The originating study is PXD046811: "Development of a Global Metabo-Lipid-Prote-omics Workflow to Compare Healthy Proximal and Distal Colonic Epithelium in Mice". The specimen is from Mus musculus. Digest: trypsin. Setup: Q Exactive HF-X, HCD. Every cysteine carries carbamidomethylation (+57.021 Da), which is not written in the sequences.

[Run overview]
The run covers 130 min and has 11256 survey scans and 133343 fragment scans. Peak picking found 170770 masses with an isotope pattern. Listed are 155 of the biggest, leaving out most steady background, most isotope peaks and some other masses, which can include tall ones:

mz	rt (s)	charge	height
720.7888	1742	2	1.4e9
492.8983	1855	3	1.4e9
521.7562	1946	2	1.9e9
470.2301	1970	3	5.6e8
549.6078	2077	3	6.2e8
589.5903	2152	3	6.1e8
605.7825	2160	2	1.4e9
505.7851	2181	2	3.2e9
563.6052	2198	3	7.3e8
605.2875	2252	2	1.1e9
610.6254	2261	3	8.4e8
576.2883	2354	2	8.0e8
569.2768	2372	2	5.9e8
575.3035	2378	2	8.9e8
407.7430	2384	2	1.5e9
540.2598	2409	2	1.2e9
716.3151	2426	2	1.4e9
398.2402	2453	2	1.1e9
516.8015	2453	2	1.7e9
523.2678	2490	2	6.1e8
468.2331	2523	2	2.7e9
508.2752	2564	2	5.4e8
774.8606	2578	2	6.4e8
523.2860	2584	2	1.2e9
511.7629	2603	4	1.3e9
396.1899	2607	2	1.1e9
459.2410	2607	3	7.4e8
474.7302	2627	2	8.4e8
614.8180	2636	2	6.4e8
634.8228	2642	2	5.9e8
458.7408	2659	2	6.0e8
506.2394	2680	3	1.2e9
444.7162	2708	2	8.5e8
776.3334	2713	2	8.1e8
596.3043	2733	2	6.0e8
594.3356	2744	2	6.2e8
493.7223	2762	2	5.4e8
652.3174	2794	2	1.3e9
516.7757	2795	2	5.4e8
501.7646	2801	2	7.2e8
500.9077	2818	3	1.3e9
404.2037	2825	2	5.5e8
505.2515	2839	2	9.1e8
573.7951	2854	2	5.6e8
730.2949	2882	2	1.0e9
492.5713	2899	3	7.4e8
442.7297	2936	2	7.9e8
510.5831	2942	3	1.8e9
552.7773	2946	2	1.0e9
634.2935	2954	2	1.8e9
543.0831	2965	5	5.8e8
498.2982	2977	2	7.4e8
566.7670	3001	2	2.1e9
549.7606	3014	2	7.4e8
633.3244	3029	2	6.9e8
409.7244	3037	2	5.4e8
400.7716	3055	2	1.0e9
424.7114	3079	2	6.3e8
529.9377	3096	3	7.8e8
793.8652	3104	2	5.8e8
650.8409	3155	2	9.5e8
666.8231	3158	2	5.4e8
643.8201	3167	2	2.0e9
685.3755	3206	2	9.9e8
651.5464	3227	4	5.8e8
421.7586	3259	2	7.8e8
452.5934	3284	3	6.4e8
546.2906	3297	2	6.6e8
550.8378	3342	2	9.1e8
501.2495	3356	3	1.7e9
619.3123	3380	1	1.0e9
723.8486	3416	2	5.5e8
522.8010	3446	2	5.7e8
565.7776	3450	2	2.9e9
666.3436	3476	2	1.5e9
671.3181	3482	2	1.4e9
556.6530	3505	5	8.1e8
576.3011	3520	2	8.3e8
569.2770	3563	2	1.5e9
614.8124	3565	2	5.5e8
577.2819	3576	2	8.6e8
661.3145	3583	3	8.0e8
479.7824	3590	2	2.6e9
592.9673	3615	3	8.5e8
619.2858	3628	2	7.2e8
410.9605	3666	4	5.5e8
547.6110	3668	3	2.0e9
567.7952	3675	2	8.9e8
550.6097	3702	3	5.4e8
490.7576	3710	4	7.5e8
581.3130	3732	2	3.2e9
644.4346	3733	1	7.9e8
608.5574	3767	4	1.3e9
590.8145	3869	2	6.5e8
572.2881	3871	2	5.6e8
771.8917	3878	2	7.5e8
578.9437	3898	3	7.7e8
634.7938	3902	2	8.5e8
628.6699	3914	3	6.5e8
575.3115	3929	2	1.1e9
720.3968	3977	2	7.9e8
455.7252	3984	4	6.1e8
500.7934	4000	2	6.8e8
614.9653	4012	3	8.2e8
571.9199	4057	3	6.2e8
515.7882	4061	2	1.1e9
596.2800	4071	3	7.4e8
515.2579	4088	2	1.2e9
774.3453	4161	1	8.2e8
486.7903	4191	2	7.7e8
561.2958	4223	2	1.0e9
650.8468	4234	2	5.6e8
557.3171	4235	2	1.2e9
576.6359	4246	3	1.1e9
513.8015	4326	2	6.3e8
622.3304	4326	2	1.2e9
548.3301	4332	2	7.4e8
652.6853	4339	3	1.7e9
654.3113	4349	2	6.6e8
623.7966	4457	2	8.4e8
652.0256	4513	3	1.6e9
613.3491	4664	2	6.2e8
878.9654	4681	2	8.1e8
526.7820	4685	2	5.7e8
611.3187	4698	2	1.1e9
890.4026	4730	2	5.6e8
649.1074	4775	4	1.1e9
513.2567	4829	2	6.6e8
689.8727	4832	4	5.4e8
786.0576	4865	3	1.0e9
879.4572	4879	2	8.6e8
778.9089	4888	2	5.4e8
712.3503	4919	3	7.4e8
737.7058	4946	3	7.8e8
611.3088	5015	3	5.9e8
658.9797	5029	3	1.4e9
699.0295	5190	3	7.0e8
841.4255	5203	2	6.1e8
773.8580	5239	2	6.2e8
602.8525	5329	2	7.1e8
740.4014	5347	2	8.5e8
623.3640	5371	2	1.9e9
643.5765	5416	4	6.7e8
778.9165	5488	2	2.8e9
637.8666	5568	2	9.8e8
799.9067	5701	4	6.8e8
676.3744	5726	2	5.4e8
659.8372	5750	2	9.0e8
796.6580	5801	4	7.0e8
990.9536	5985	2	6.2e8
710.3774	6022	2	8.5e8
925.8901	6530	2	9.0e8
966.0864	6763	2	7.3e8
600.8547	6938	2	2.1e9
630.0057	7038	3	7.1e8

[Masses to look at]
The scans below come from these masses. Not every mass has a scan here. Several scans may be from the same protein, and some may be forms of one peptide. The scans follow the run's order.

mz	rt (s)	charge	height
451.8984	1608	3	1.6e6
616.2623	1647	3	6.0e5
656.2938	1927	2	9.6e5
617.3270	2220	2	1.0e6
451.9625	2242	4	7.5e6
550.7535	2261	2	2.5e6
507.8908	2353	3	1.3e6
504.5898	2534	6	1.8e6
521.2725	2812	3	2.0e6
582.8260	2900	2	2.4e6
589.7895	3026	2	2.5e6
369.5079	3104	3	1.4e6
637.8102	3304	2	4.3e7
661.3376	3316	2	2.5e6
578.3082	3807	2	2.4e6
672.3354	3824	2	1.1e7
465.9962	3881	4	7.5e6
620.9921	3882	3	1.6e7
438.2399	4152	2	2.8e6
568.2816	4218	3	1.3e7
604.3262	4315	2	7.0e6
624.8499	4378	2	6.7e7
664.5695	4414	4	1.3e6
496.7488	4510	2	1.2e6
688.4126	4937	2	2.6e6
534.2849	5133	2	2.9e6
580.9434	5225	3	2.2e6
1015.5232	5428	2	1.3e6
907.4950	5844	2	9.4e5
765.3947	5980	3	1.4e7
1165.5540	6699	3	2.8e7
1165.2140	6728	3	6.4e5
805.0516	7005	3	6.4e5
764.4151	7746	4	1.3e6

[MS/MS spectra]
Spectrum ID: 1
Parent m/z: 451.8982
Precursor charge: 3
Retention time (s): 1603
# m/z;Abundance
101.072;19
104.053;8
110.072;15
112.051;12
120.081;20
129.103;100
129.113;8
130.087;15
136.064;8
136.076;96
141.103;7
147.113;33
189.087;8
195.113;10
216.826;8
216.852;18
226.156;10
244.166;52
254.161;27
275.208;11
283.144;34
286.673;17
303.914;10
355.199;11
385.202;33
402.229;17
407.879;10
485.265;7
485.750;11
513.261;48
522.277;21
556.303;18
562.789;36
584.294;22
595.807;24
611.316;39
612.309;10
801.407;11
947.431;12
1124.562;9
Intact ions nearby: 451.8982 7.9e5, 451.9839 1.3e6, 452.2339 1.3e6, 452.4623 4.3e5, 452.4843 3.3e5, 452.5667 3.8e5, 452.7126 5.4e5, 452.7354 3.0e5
Putative peptide: YFNKNDAKEPK
Confidence: 99%
Matched peaks:
120.081  immonium F
129.103  y1-H2O
130.087  y1-NH3
136.076  immonium Y
147.113  y1
226.156  y2-H2O
244.166  y2
283.144  a2
286.673  y5(2+)
355.199  y3-H2O
522.277  y9(2+)
595.807  y10(2+)
801.407  y7
Probably mixed in: RPMQAPPGHDQDSLKK/4 at m/z 451.98, with b2 254.161, y2 275.208, b3 385.202, b4 513.261, b5 584.294, y10 1124.562

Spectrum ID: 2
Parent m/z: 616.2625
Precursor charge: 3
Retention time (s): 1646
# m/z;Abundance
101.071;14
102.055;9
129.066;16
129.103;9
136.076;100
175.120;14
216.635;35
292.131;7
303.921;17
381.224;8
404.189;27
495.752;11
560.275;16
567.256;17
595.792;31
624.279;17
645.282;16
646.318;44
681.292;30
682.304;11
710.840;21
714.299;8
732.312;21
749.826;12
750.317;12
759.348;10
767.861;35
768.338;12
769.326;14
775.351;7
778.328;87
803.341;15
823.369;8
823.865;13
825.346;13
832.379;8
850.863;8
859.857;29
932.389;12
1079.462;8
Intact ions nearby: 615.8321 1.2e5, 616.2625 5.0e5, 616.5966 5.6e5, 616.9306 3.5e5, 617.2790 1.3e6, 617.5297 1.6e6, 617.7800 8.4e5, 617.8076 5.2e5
Putative peptide: GAYGGDRGGSGSGSGGYGGDR
Confidence: 99%
Matched peaks:
101.071  a2
129.066  b2
136.076  immonium Y
175.120  y1
292.131  b3
404.189  y4
567.256  y5
624.279  y6
681.292  y7
749.826  y17(2+)
750.317  y8-H2O
768.338  y8
769.326  y18-H2O(2+)
778.328  y18(2+)
825.346  y9
850.863  y19-H2O(2+)
859.857  y19(2+)
1079.462  b13

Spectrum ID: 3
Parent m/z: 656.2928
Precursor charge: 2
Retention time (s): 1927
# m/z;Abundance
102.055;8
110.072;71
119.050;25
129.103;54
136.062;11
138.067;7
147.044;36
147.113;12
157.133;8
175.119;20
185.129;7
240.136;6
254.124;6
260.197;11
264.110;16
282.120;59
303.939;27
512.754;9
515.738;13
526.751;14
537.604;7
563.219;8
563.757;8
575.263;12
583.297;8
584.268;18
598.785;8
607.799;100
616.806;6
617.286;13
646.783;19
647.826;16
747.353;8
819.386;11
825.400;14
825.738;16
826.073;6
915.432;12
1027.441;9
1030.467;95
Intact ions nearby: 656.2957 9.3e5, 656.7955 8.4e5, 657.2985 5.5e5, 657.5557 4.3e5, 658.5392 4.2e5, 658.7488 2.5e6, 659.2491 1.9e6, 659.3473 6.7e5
Putative peptide: SGHPEEEELER
Confidence: 90%
Matched peaks:
102.055  immonium E
110.072  immonium H
175.119  y1
254.124  a3
264.110  b3-H2O
282.120  b3
515.738  y8(2+)
575.263  y9-H2O(2+)
584.268  y9(2+)
1030.467  y8

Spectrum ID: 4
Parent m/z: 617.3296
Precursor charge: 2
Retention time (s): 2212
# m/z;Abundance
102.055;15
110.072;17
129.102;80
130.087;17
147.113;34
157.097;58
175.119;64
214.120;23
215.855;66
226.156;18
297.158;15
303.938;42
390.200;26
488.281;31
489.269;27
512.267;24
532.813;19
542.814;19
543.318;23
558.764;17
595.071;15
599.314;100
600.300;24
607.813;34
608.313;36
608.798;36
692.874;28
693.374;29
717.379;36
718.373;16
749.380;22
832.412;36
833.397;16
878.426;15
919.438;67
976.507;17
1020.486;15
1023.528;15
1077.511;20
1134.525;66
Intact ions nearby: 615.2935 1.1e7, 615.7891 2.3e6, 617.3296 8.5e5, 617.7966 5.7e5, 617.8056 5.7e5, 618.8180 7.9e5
Putative peptide: unknown
Seems to contain ions of: VGGTSDVEVNEK/2 at m/z 617.30, with y1 147.113, b2 157.097, b3 214.120, y3 390.200, y4 489.269, y6 717.379, y8 919.438, y9 1020.486, y10 1077.511, y11 1134.525

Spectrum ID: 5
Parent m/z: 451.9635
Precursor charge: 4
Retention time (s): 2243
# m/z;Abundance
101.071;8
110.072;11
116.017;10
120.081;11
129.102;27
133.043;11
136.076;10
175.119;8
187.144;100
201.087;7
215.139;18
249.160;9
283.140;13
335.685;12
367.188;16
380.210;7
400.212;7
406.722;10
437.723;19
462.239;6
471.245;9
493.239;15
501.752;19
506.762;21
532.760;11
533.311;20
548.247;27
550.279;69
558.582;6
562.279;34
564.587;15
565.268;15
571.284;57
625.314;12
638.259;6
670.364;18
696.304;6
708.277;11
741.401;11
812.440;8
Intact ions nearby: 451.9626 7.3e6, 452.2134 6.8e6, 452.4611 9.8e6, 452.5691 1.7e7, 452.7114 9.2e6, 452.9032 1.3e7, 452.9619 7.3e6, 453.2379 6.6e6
Putative peptide: LGDKVQFCHTDDNQK
Confidence: 60%
Matched peaks:
101.071  immonium Q
110.072  immonium H
120.081  immonium F
129.102  y1-H2O
133.043  immonium C(cam)
564.587  y14(3+)
638.259  y10-NH3(2+)
696.304  y11(2+)

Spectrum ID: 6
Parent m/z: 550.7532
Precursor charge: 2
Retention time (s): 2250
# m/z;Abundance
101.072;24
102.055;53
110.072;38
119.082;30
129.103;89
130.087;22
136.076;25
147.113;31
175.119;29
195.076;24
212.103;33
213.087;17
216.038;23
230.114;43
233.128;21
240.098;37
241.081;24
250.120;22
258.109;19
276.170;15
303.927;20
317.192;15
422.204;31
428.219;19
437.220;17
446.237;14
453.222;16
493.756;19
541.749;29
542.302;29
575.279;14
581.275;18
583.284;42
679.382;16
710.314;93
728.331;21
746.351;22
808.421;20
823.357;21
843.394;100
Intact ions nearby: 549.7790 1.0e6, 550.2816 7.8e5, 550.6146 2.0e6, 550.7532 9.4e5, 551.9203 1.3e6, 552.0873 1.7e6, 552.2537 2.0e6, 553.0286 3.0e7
Putative peptide: QEPYSTGYR
Confidence: 99%
Matched peaks:
101.072  a1
102.055  immonium E
136.076  immonium Y
175.119  y1
230.114  a2
240.098  b2-H2O
241.081  b2-NH3
258.109  b2
422.204  y7(2+)
541.749  precursor-H2O(2+)
583.284  y5
728.331  y6-H2O
746.351  y6
843.394  y7

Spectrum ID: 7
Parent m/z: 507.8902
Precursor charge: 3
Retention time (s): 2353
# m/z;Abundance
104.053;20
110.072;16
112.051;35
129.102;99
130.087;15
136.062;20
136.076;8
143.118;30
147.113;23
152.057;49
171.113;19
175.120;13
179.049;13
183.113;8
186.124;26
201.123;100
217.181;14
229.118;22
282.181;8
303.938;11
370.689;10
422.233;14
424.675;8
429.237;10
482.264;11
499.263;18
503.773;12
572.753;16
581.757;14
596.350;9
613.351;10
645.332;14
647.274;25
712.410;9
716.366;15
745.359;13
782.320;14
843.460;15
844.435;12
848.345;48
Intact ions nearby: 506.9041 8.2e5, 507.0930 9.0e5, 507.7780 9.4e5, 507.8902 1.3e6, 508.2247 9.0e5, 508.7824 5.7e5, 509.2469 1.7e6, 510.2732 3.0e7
Putative peptide: DLMEGKPEAKDEC
Confidence: 90%
Matched peaks:
104.053  immonium M
179.049  y1
201.123  a2
229.118  b2
424.675  y7(2+)
572.753  y10-H2O(2+)
581.757  y10(2+)
647.274  y11(2+)
848.345  y7

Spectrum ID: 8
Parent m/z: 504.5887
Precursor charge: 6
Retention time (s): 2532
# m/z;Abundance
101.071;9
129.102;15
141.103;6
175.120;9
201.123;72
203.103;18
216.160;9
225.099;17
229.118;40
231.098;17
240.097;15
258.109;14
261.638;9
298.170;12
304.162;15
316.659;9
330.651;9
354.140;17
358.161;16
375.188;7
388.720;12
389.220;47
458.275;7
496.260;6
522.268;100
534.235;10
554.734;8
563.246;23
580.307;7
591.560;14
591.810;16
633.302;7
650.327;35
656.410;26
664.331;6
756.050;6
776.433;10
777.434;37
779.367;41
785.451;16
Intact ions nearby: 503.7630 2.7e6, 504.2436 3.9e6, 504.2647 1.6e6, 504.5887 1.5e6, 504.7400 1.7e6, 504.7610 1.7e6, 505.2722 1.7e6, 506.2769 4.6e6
Putative peptide: GDKDFPPAAAQVAHQKPHASMDKHVSPR
Confidence: 60%
Matched peaks:
101.071  immonium Q
175.120  y1
298.170  y5(2+)
330.651  b6(2+)
458.275  y4
563.246  b5
756.050  y21(3+)

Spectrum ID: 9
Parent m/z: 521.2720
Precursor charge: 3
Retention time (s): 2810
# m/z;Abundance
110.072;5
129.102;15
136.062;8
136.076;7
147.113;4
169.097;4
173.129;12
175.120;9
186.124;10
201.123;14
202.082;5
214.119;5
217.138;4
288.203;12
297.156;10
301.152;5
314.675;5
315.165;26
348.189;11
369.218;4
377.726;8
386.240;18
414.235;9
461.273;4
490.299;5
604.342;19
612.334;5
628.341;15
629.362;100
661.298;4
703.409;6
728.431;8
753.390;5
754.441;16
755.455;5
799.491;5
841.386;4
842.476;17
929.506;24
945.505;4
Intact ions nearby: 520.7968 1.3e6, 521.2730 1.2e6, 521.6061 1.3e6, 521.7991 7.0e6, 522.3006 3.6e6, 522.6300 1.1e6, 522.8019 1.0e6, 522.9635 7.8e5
Putative peptide: ACKVDSPTVNTTLR
Confidence: 90%
Matched peaks:
175.120  y1
186.124  y3-H2O(2+)
288.203  y2
490.299  y4
604.342  y5
661.298  b6
703.409  y6
841.386  b8-H2O

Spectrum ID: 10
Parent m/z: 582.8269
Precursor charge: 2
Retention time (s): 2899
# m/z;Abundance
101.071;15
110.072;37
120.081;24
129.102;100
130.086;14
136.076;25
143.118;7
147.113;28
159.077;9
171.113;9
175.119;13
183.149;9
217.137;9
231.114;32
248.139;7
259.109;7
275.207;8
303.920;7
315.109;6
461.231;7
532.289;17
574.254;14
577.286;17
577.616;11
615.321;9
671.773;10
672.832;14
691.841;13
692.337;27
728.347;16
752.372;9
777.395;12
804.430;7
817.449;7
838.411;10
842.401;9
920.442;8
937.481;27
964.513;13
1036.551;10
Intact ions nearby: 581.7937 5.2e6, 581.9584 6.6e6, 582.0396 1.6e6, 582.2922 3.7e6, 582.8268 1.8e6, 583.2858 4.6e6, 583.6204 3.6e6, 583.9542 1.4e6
Putative peptide: KVVEQGMFVK
Confidence: 90%
Matched peaks:
101.071  immonium Q
120.081  immonium F
129.102  y1-H2O
130.086  y1-NH3
147.113  y1
692.337  y6-NH3
838.411  y7
920.442  y8-NH3
937.481  y8
1036.551  y9

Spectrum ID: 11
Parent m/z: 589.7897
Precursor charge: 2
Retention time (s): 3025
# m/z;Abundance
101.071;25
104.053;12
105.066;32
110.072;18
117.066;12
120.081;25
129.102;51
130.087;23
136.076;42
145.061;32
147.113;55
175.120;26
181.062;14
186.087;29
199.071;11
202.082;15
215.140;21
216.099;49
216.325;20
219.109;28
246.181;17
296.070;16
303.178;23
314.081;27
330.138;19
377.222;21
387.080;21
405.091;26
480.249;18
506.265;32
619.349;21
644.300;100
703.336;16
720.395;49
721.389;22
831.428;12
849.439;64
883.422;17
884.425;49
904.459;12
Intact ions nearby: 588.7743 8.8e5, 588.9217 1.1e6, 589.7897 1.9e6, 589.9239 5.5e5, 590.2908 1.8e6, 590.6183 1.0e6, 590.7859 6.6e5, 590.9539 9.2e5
Putative peptide: SGGQETIEMVK
Confidence: 99%
Matched peaks:
101.071  immonium Q
104.053  immonium M
117.066  a2
129.102  y1-H2O
130.087  y1-NH3
145.061  b2
147.113  y1
202.082  b3
246.181  y2
330.138  b4
377.222  y3
480.249  y8-H2O(2+)
506.265  y4
619.349  y5
720.395  y6
831.428  y7-H2O
849.439  y7

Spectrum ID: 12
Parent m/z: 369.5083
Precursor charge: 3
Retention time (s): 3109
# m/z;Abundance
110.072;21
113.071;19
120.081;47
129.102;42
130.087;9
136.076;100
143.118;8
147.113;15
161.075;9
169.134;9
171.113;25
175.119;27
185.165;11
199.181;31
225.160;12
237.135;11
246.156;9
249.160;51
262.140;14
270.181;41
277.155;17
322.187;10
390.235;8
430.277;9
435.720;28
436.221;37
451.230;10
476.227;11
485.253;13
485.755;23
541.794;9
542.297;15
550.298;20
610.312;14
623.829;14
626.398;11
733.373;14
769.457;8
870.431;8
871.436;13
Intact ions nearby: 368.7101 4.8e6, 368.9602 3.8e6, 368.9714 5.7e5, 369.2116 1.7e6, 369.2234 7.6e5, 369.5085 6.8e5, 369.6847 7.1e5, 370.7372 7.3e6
Putative peptide: FDAYCFKR
Confidence: 90%
Matched peaks:
120.081  immonium F
136.076  immonium Y
175.119  y1
610.312  y4

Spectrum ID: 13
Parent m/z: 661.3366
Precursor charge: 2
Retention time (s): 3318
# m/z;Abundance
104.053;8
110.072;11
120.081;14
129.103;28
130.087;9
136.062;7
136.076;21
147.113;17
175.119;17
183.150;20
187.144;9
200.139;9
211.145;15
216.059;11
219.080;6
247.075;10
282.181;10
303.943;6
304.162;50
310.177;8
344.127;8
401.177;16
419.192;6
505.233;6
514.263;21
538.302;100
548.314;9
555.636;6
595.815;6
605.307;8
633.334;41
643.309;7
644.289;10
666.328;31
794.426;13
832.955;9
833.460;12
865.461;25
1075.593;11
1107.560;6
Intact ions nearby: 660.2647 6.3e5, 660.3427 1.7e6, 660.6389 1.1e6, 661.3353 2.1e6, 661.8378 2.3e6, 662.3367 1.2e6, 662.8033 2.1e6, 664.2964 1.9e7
Putative peptide: MDPLAKPMQYK
Confidence: 99%
Matched peaks:
104.053  immonium M
129.103  y1-H2O
130.087  y1-NH3
136.076  immonium Y
147.113  y1
183.150  int PL-CO
200.139  int AK
211.145  int PL
219.080  a2
247.075  b2
282.181  int PLA
310.177  y2
344.127  b3
538.302  y9(2+)
595.815  y10(2+)
666.328  y5
794.426  y6
865.461  y7
1075.593  y9

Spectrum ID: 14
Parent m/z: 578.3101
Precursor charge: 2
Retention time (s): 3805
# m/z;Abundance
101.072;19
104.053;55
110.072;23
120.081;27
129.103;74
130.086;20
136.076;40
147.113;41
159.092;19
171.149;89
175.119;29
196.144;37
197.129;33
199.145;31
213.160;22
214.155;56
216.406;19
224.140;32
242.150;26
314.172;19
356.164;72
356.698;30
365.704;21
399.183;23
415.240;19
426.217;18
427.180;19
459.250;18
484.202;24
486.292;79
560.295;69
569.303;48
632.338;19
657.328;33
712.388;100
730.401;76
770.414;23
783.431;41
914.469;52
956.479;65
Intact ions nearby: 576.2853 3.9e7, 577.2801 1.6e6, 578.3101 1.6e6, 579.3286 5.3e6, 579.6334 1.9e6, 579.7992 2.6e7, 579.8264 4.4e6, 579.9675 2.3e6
Putative peptide: QLMAPEPLEK
Confidence: 99%
Matched peaks:
101.072  a1
104.053  immonium M
129.103  y1-H2O
130.086  y1-NH3
147.113  y1
214.155  a2
224.140  b2-H2O
242.150  b2
356.164  b3-NH3
356.698  y6(2+)
426.217  b4-H2O
486.292  y4
569.303  precursor-H2O(2+)
712.388  y6
783.431  y7
914.469  y8

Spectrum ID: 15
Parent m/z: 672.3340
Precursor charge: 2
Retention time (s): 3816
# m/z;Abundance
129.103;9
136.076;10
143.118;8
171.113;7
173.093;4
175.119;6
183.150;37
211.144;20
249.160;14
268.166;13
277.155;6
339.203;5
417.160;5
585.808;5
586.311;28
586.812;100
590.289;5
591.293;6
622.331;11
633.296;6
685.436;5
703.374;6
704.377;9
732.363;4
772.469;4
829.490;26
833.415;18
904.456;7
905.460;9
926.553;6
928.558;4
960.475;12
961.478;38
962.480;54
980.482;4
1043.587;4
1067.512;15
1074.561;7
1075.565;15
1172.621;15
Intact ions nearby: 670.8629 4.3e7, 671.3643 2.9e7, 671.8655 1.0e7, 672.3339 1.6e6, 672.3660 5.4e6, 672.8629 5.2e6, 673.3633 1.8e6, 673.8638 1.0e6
Putative peptide: LYSFTVQENSR
Confidence: 99%
Matched peaks:
136.076  immonium Y
175.119  y1
249.160  a2
277.155  b2
633.296  y5
732.363  y6
833.415  y7
980.482  y8
1067.512  y9
Probably mixed in: ATEDVGSGVALVAR/2 at m/z 672.86, with b2 173.093, b4 417.160, y7 685.436, y8 772.469, y9 829.490, y10 928.558, y11 1043.587, y12 1172.621

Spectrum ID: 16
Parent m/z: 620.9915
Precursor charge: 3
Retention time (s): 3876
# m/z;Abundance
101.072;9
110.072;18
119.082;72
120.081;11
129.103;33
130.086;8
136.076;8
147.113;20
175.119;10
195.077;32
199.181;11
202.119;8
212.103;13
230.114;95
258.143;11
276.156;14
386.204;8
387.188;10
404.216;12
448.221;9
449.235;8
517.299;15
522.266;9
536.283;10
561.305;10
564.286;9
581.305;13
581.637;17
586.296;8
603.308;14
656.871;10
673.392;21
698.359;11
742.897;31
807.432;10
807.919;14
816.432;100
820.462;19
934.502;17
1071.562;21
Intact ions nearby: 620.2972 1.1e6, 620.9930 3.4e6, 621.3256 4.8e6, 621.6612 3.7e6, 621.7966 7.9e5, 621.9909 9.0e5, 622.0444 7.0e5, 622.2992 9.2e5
Putative peptide: TQFGDKIHNFGVIQEK
Confidence: 99%
Matched peaks:
101.072  immonium Q
110.072  immonium H
120.081  immonium F
129.103  y1-H2O
130.086  y1-NH3
147.113  y1
202.119  a2
212.103  b2-H2O
230.114  b2
258.143  y2-H2O
276.156  y2
386.204  y3-H2O
387.188  y3-NH3
404.216  y3
448.221  int FGDK
517.299  y4
536.283  y9(2+)
656.871  y11(2+)
673.392  y6
742.897  y13(2+)
807.432  y14-H2O(2+)
807.919  y14-NH3(2+)
816.432  y14(2+)
820.462  y7
934.502  y8
1071.562  y9

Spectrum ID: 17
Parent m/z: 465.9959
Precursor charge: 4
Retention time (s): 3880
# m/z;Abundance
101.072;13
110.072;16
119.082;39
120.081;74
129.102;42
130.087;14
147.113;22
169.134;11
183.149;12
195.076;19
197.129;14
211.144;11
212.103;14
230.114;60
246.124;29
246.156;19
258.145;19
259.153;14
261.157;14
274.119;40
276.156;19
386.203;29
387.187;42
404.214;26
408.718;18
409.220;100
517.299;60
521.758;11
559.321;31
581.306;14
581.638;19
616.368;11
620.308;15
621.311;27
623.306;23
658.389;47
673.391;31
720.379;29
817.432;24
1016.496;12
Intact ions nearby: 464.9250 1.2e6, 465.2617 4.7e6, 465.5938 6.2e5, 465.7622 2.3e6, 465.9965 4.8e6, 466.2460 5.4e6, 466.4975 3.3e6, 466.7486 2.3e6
The same neutral mass as scan 16, in a different charge state and at about the same time. Shared peaks include that scan's b2, y1, y2, y3, y4 and y6.
Putative peptide: TQFGDKIHNFGVIQEK
Confidence: 90%
Matched peaks:
101.072  immonium Q
110.072  immonium H
120.081  immonium F
129.102  y1-H2O
130.087  y1-NH3
147.113  y1
212.103  b2-H2O
230.114  b2
258.145  y2-H2O
259.153  y4(2+)
276.156  y2
386.203  y3-H2O
387.187  y3-NH3
404.214  y3
408.718  y14(4+)
517.299  y4
616.368  y5
623.306  b11(2+)
673.391  y6
720.379  b13-H2O(2+)

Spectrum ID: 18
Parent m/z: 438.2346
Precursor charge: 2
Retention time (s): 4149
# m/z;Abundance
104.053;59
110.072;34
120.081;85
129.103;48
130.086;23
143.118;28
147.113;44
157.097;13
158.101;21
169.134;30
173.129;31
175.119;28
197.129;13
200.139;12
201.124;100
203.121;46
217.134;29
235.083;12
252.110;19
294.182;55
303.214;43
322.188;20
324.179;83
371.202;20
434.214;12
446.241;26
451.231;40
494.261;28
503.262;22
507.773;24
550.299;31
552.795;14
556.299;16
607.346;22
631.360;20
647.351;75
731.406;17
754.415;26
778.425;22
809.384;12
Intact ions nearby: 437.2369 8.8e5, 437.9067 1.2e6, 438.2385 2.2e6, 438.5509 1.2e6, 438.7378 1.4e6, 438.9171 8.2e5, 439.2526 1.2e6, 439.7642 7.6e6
Putative peptide: DIPVEFR
Confidence: 99%
Matched peaks:
120.081  immonium F
175.119  y1
201.124  a2
322.188  y2
324.179  y5(2+)
451.231  y3
550.299  y4
647.351  y5

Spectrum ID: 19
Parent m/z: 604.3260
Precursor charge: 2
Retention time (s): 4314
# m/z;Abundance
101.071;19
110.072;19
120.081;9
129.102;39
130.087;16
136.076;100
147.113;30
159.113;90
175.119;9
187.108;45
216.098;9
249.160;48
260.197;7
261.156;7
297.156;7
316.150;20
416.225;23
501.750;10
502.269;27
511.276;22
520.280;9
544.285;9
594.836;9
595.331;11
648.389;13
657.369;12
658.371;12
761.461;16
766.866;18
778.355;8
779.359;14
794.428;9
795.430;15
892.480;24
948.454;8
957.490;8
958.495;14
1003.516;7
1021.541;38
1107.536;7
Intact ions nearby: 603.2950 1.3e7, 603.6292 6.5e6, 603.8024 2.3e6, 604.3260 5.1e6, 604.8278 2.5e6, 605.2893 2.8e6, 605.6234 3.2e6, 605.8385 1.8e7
Putative peptide: SVEMLKEMIK
Confidence: 99%
Matched peaks:
129.102  y1-H2O
130.087  y1-NH3
147.113  y1
159.113  a2
187.108  b2
260.197  y2
316.150  b3
502.269  y4-H2O
511.276  y8(2+)
520.280  y4
761.461  y6
948.454  b8
1021.541  y8
Probably mixed in: YLDEDTIYHLQPSGR/3 at m/z 602.96, with y1 175.119, y4 416.225, y5 544.285, y6 657.369, y7 794.428, y8 957.490

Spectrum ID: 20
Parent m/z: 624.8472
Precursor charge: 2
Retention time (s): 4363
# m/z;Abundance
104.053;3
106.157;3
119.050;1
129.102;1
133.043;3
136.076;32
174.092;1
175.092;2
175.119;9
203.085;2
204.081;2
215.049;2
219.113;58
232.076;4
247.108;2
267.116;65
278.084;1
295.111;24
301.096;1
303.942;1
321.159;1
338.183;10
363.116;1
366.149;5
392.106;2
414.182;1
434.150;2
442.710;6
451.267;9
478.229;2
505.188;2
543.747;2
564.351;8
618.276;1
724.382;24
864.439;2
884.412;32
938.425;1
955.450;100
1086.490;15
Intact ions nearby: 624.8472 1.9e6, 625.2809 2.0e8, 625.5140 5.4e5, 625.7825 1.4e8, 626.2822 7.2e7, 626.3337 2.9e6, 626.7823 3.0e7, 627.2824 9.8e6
Putative peptide: no reliable match
Seems to contain ions of: YMACCLLYR/2 at m/z 625.28, with y1 175.119, b2 295.111, y2 338.183, b3 366.149, y3 451.267, y4 564.351, y5 724.382, y6 884.412, y7 955.450, y8 1086.490

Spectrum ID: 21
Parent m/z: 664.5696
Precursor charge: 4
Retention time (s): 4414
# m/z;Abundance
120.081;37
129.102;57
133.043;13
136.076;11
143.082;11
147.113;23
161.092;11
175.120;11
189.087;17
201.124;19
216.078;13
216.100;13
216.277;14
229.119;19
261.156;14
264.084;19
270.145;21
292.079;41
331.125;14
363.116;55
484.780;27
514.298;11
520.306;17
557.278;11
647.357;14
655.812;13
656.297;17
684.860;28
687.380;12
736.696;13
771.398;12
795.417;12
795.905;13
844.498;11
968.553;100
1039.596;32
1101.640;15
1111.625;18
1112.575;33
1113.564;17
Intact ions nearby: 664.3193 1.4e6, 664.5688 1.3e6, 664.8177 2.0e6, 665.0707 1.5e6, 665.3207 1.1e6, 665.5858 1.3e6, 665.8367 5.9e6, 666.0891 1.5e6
Putative peptide: STVCGPESFTPDHKPLMGEAPELR
Confidence: 90%
Matched peaks:
120.081  immonium F
133.043  immonium C(cam)
161.092  a2
175.120  y1
189.087  b2
270.145  b3-H2O
514.298  y4
736.696  y20(3+)
771.398  y7
795.417  y14(2+)
1112.575  y10

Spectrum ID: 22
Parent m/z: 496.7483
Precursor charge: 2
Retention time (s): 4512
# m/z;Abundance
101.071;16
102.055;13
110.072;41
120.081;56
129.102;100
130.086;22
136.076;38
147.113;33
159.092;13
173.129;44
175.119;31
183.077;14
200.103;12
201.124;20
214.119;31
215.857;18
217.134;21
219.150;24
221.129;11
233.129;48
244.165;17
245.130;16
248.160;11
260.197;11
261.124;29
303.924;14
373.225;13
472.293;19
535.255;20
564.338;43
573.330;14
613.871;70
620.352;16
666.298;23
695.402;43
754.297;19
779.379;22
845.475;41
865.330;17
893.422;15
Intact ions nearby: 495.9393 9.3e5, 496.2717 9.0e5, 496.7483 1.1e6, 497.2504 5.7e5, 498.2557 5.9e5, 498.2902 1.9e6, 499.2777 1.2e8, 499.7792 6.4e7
Putative peptide: VNLMDCLK
Confidence: 99%
Matched peaks:
129.102  y1-H2O
130.086  y1-NH3
147.113  y1
214.119  b2
260.197  y2
535.255  y4
666.298  y5
779.379  y6
893.422  y7

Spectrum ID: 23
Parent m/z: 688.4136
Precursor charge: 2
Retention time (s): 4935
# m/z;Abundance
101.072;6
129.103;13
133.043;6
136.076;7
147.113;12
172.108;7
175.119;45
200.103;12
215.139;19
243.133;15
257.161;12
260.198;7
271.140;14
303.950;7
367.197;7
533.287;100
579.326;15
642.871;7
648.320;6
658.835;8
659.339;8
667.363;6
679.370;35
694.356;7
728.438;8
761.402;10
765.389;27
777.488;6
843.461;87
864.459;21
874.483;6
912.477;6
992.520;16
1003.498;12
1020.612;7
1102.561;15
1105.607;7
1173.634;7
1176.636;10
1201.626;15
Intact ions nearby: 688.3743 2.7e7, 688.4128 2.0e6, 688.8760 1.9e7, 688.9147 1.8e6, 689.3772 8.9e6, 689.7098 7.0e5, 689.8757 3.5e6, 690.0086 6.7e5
Putative peptide: ELIDKYQLLIK
Confidence: 90%
Matched peaks:
101.072  immonium Q
129.103  y1-H2O
136.076  immonium Y
147.113  y1
215.139  a2
243.133  b2
260.198  y2
777.488  y6
1020.612  y8

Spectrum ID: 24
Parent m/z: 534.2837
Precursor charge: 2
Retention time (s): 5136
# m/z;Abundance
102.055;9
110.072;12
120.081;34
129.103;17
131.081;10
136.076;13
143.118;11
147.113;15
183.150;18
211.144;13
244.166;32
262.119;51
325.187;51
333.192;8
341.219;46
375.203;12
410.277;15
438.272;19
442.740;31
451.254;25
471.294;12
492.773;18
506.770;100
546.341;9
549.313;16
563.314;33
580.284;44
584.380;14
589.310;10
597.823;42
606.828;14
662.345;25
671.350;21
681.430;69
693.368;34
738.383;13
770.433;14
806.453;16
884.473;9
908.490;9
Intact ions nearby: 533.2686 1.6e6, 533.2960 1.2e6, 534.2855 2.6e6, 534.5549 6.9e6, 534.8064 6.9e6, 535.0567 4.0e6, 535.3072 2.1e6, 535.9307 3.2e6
Putative peptide: FNIIGFSNR
Confidence: 90%
Matched peaks:
120.081  immonium F
262.119  b2
375.203  b3
580.284  y5
693.368  y6
806.453  y7
Probably mixed in: RLYLSHNQLSEIPLNLPK/4 at m/z 534.56, with y1 147.113, y2 244.166, y4 471.294, b4 546.341, y5 584.380, y6 681.430, b6 770.433, b7 884.473

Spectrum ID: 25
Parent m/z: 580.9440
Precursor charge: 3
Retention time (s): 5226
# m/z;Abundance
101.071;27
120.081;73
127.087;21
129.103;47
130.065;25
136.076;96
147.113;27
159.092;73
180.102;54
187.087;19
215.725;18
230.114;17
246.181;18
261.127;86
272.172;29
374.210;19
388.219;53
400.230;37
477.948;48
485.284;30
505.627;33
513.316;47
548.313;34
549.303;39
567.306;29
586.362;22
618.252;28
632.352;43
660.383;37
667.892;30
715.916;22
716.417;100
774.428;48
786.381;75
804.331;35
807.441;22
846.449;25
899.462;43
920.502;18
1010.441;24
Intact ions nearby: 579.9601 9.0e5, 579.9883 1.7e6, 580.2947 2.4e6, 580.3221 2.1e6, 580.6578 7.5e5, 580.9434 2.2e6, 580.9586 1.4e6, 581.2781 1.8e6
Putative peptide: HTYSEWYNFIQPR
Confidence: 99%
Matched peaks:
101.071  immonium Q
120.081  immonium F
136.076  immonium Y
159.092  immonium W
272.172  y2
400.230  y3
513.316  y4
618.252  b5
660.383  y5
774.428  y6
804.331  b6
Probably mixed in: IM[Oxidation]LPWDPSGK/2 at m/z 580.30, with y1 147.113, b2 261.127, b3 374.210, y4 388.219, y7 786.381, y8 899.462

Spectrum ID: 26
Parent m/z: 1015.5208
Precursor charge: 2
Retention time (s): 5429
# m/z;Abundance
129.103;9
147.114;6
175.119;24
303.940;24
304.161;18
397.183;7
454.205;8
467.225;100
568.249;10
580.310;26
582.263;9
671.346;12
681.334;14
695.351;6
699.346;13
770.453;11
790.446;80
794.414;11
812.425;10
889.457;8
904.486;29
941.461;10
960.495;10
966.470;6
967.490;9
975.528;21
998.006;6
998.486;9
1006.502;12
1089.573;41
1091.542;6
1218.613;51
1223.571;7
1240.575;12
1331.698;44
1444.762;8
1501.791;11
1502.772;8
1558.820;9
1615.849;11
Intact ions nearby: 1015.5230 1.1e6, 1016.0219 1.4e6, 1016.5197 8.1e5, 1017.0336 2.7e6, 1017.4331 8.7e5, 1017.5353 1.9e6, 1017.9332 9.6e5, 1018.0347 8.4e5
Putative peptide: VGGGGSGGGLLENANPLIYER
Confidence: 99%
Matched peaks:
129.103  a2
175.119  y1
304.161  y2
397.183  b6-H2O
454.205  b7-H2O
467.225  y3
568.249  b9-H2O
580.310  y4
671.346  a10
681.334  b10-H2O
699.346  b10
790.446  y6
794.414  b11-H2O
812.425  b11
904.486  y7
941.461  b12
975.528  y8
1006.502  precursor-H2O(2+)
1089.573  y9
1218.613  y10
1223.571  b15-NH3
1331.698  y11
1444.762  y12
1501.791  y13
1558.820  y14
1615.849  y15

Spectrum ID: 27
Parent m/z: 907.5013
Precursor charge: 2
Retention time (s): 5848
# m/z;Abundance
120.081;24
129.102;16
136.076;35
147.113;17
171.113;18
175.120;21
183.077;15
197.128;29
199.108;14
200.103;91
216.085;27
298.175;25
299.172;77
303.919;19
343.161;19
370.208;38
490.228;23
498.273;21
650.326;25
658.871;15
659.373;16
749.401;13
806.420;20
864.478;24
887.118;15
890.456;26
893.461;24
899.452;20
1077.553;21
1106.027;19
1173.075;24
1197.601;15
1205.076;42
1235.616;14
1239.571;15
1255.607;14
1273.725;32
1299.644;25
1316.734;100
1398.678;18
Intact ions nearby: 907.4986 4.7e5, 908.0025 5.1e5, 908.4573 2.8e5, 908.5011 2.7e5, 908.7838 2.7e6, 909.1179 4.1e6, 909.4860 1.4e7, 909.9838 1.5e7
Putative peptide: AQVAQPGGDTIFGK[Carbamyl]IIR
Confidence: 25%
Matched peaks:
120.081  immonium F
175.120  y1
183.077  b2-NH3
200.103  b2
299.172  b3
370.208  b4
658.871  y12(2+)
659.373  y12(2+) M+1
1316.734  y12

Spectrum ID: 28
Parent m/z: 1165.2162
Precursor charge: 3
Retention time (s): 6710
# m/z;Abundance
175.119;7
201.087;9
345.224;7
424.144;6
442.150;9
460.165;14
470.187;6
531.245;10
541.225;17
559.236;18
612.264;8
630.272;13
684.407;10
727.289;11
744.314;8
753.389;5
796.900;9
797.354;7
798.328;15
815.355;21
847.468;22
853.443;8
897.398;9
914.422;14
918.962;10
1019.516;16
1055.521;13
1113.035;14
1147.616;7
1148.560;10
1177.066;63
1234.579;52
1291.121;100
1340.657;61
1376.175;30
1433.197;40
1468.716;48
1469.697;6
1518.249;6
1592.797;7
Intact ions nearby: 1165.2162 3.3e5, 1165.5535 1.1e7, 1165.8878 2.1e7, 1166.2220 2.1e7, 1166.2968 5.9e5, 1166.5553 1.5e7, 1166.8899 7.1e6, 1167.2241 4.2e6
Putative peptide: unknown

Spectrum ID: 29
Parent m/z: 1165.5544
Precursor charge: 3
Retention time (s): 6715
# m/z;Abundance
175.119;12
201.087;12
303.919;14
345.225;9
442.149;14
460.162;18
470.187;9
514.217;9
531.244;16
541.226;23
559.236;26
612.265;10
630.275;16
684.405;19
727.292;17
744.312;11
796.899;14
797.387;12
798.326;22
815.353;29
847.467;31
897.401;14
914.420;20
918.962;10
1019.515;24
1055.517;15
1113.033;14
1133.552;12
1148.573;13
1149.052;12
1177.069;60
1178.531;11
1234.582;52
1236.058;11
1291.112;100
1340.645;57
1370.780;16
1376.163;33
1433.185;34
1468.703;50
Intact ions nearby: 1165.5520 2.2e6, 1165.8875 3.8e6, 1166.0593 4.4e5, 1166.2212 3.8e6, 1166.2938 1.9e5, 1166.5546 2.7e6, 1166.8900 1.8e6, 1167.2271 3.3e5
Putative peptide: AEGSDVANAVLDGADCIMLSGETAKGDYPLEAVR
Confidence: 99%
Matched peaks:
175.119  y1
201.087  b2
345.225  y3
442.149  b5-H2O
460.162  b5
531.244  a6
541.226  b6-H2O
559.236  b6
612.265  b7-H2O
630.275  b7
684.405  y6
727.292  b8-NH3
744.312  b8
796.899  y15(2+)
798.326  b9-NH3
815.353  b9
847.467  y7
897.401  b10-NH3
914.420  b10
918.962  y17(2+)
1019.515  y9
1055.517  y19(2+)
1113.033  y20(2+)
1177.069  y22(2+)
1234.582  y23(2+)
1291.112  y24(2+)
1340.645  y25(2+)
1376.163  y26(2+)
1433.185  y27(2+)
1468.703  y28(2+)

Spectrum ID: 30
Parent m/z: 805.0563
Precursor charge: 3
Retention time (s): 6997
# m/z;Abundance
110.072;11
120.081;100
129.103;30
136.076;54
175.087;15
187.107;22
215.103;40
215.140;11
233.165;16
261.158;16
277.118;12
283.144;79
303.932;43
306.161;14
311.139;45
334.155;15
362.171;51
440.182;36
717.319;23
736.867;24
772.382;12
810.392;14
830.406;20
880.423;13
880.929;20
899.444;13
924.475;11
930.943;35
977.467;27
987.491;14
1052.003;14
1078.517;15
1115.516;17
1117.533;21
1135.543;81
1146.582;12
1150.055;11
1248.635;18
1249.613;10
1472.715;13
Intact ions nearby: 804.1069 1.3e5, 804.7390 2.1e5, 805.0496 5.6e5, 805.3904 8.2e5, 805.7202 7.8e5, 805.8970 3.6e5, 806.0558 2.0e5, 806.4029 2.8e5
Putative peptide: YFEITSEAPFLHYLSM[Oxidation]FSSK
Confidence: 90%
Matched peaks:
110.072  immonium H
120.081  immonium F
129.103  y1-H2O
136.076  immonium Y
215.140  int IT
233.165  int FL-CO
261.158  int FL
277.118  int FE
283.144  a2
311.139  b2
440.182  b3
736.867  y12(2+)
772.382  y13(2+)
880.423  y15(2+)
880.929  y15(2+) M+1
930.943  y16(2+)
987.491  y17(2+)
1052.003  y18(2+)
1115.516  y9
1472.715  y12
Probably mixed in: DVFLGTFLYEYSR/2 at m/z 805.40, with b2 215.103, b3 362.171, y5 717.319, y6 830.406, y7 977.467, y8 1078.517, y9 1135.543

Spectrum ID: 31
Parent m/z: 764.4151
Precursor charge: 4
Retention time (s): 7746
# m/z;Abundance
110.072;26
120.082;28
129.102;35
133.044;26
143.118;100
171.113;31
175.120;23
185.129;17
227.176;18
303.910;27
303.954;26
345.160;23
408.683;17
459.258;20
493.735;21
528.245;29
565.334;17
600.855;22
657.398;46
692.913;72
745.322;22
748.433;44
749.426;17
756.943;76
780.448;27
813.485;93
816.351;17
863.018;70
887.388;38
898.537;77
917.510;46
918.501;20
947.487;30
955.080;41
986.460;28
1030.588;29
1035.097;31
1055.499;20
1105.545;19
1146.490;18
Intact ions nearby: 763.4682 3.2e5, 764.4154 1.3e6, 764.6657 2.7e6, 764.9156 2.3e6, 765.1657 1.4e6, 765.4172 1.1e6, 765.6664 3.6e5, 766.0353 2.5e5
Putative peptide: MNEEQIAAVCLAVLQALAVLHAQGVIHR
Confidence: 99%
Matched peaks:
110.072  immonium H
133.044  immonium C(cam)
143.118  int AV-CO
171.113  int AV
175.120  y1
185.129  int IA
345.160  int CLA
459.258  y8(2+)
565.334  y10(2+)
600.855  y11(2+)
657.398  y12(2+)
692.913  y13(2+)
745.322  b6
748.433  y14-NH3(2+)
756.943  y14(2+)
780.448  y7
813.485  y15(2+)
816.351  b7
863.018  y16(2+)
887.388  b8
898.537  y17(2+)
917.510  y8
955.080  y18(2+)
986.460  b9
1030.588  y9
1035.097  y19(2+)
1146.490  b10

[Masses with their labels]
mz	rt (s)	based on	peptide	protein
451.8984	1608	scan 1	YFNKNDAKEPK	Adap1
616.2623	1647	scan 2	GAYGGDRGGSGSGSGGYGGDR	Taf15
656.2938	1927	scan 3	SGHPEEEELER	Pard3b
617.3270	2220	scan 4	not assigned	-
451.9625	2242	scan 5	LGDKVQFCHTDDNQK (uncertain)	Dsc2, if the peptide is right
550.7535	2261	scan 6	QEPYSTGYR	Adap1
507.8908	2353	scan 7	DLMEGKPEAKDEC	Cox19
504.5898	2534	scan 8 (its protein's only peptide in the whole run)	GDKDFPPAAAQVAHQKPHASMDKHVSPR (uncertain)	Dap, if the peptide is right (rests on one peptide)
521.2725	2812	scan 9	ACKVDSPTVNTTLR	Klc2
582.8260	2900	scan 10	KVVEQGMFVK	Usp15
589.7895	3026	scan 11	SGGQETIEMVK	Dsc2
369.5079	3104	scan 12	FDAYCFKR	a variant or close relative of Vcan
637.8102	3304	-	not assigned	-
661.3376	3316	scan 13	MDPLAKPMQYK	Usp15
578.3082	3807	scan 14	QLMAPEPLEK	Cox19
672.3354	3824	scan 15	LYSFTVQENSR	Dsc2
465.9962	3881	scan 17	TQFGDKIHNFGVIQEK	Acadvl
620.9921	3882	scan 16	TQFGDKIHNFGVIQEK	Acadvl
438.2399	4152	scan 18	DIPVEFR	Itih5
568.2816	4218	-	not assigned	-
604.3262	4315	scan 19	SVEMLKEMIK	Pkm
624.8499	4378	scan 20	not assigned	-
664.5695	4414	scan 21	STVCGPESFTPDHKPLMGEAPELR	Sardh
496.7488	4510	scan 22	VNLMDCLK	Dsc2
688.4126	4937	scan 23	ELIDKYQLLIK	Dsc2
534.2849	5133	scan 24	FNIIGFSNR	Itih5
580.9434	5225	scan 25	HTYSEWYNFIQPR	Dsc2
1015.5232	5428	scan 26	VGGGGSGGGLLENANPLIYER	Ciao2b
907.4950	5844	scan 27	AQVAQPGGDTIFGK[Carbamyl]IIR (only a guess)	Hint1, if the peptide is right
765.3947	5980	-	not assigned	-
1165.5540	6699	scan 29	AEGSDVANAVLDGADCIMLSGETAKGDYPLEAVR	Pkm
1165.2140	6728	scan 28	not assigned	-
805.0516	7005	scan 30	YFEITSEAPFLHYLSM[Oxidation]FSSK	Coro1a
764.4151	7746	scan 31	MNEEQIAAVCLAVLQALAVLHAQGVIHR	Pak4

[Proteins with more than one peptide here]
- Scans 1 and 6: 2 peptides of ArfGAP with dual PH domains 1 (Adap1, E9PY16). These scans cover residues 124-132 and 162-172 of its 374 residues.
- Scans 7 and 14: 2 peptides of Cytochrome c oxidase assembly protein COX19 (Cox19, Q8K0C8). These scans cover residues 66-75 and 80-92 of its 92 residues.
- Scans 10 and 13: 2 peptides of Ubiquitin carboxyl-terminal hydrolase 15 (Usp15, Q8R5H1). These scans cover residues 116-125 and 483-493 of its 981 residues.
- Scans 11, 15, 22, 23 and 25: 5 peptides of Desmocollin-2 (Dsc2, P55292). These scans cover residues 52-59, 247-257, 314-324, 778-788 and 822-834 of its 902 residues. Scan 5 may belong here too.
- Scans 18 and 24: 2 peptides of Inter-alpha-trypsin inhibitor heavy chain H5 (Itih5, Q8BJD1). These scans cover residues 331-339 and 544-550 of its 952 residues.
- Scans 19 and 29: 2 peptides of Pyruvate kinase PKM (Pkm, P52480). These scans cover residues 57-66 and 343-376 of its 531 residues.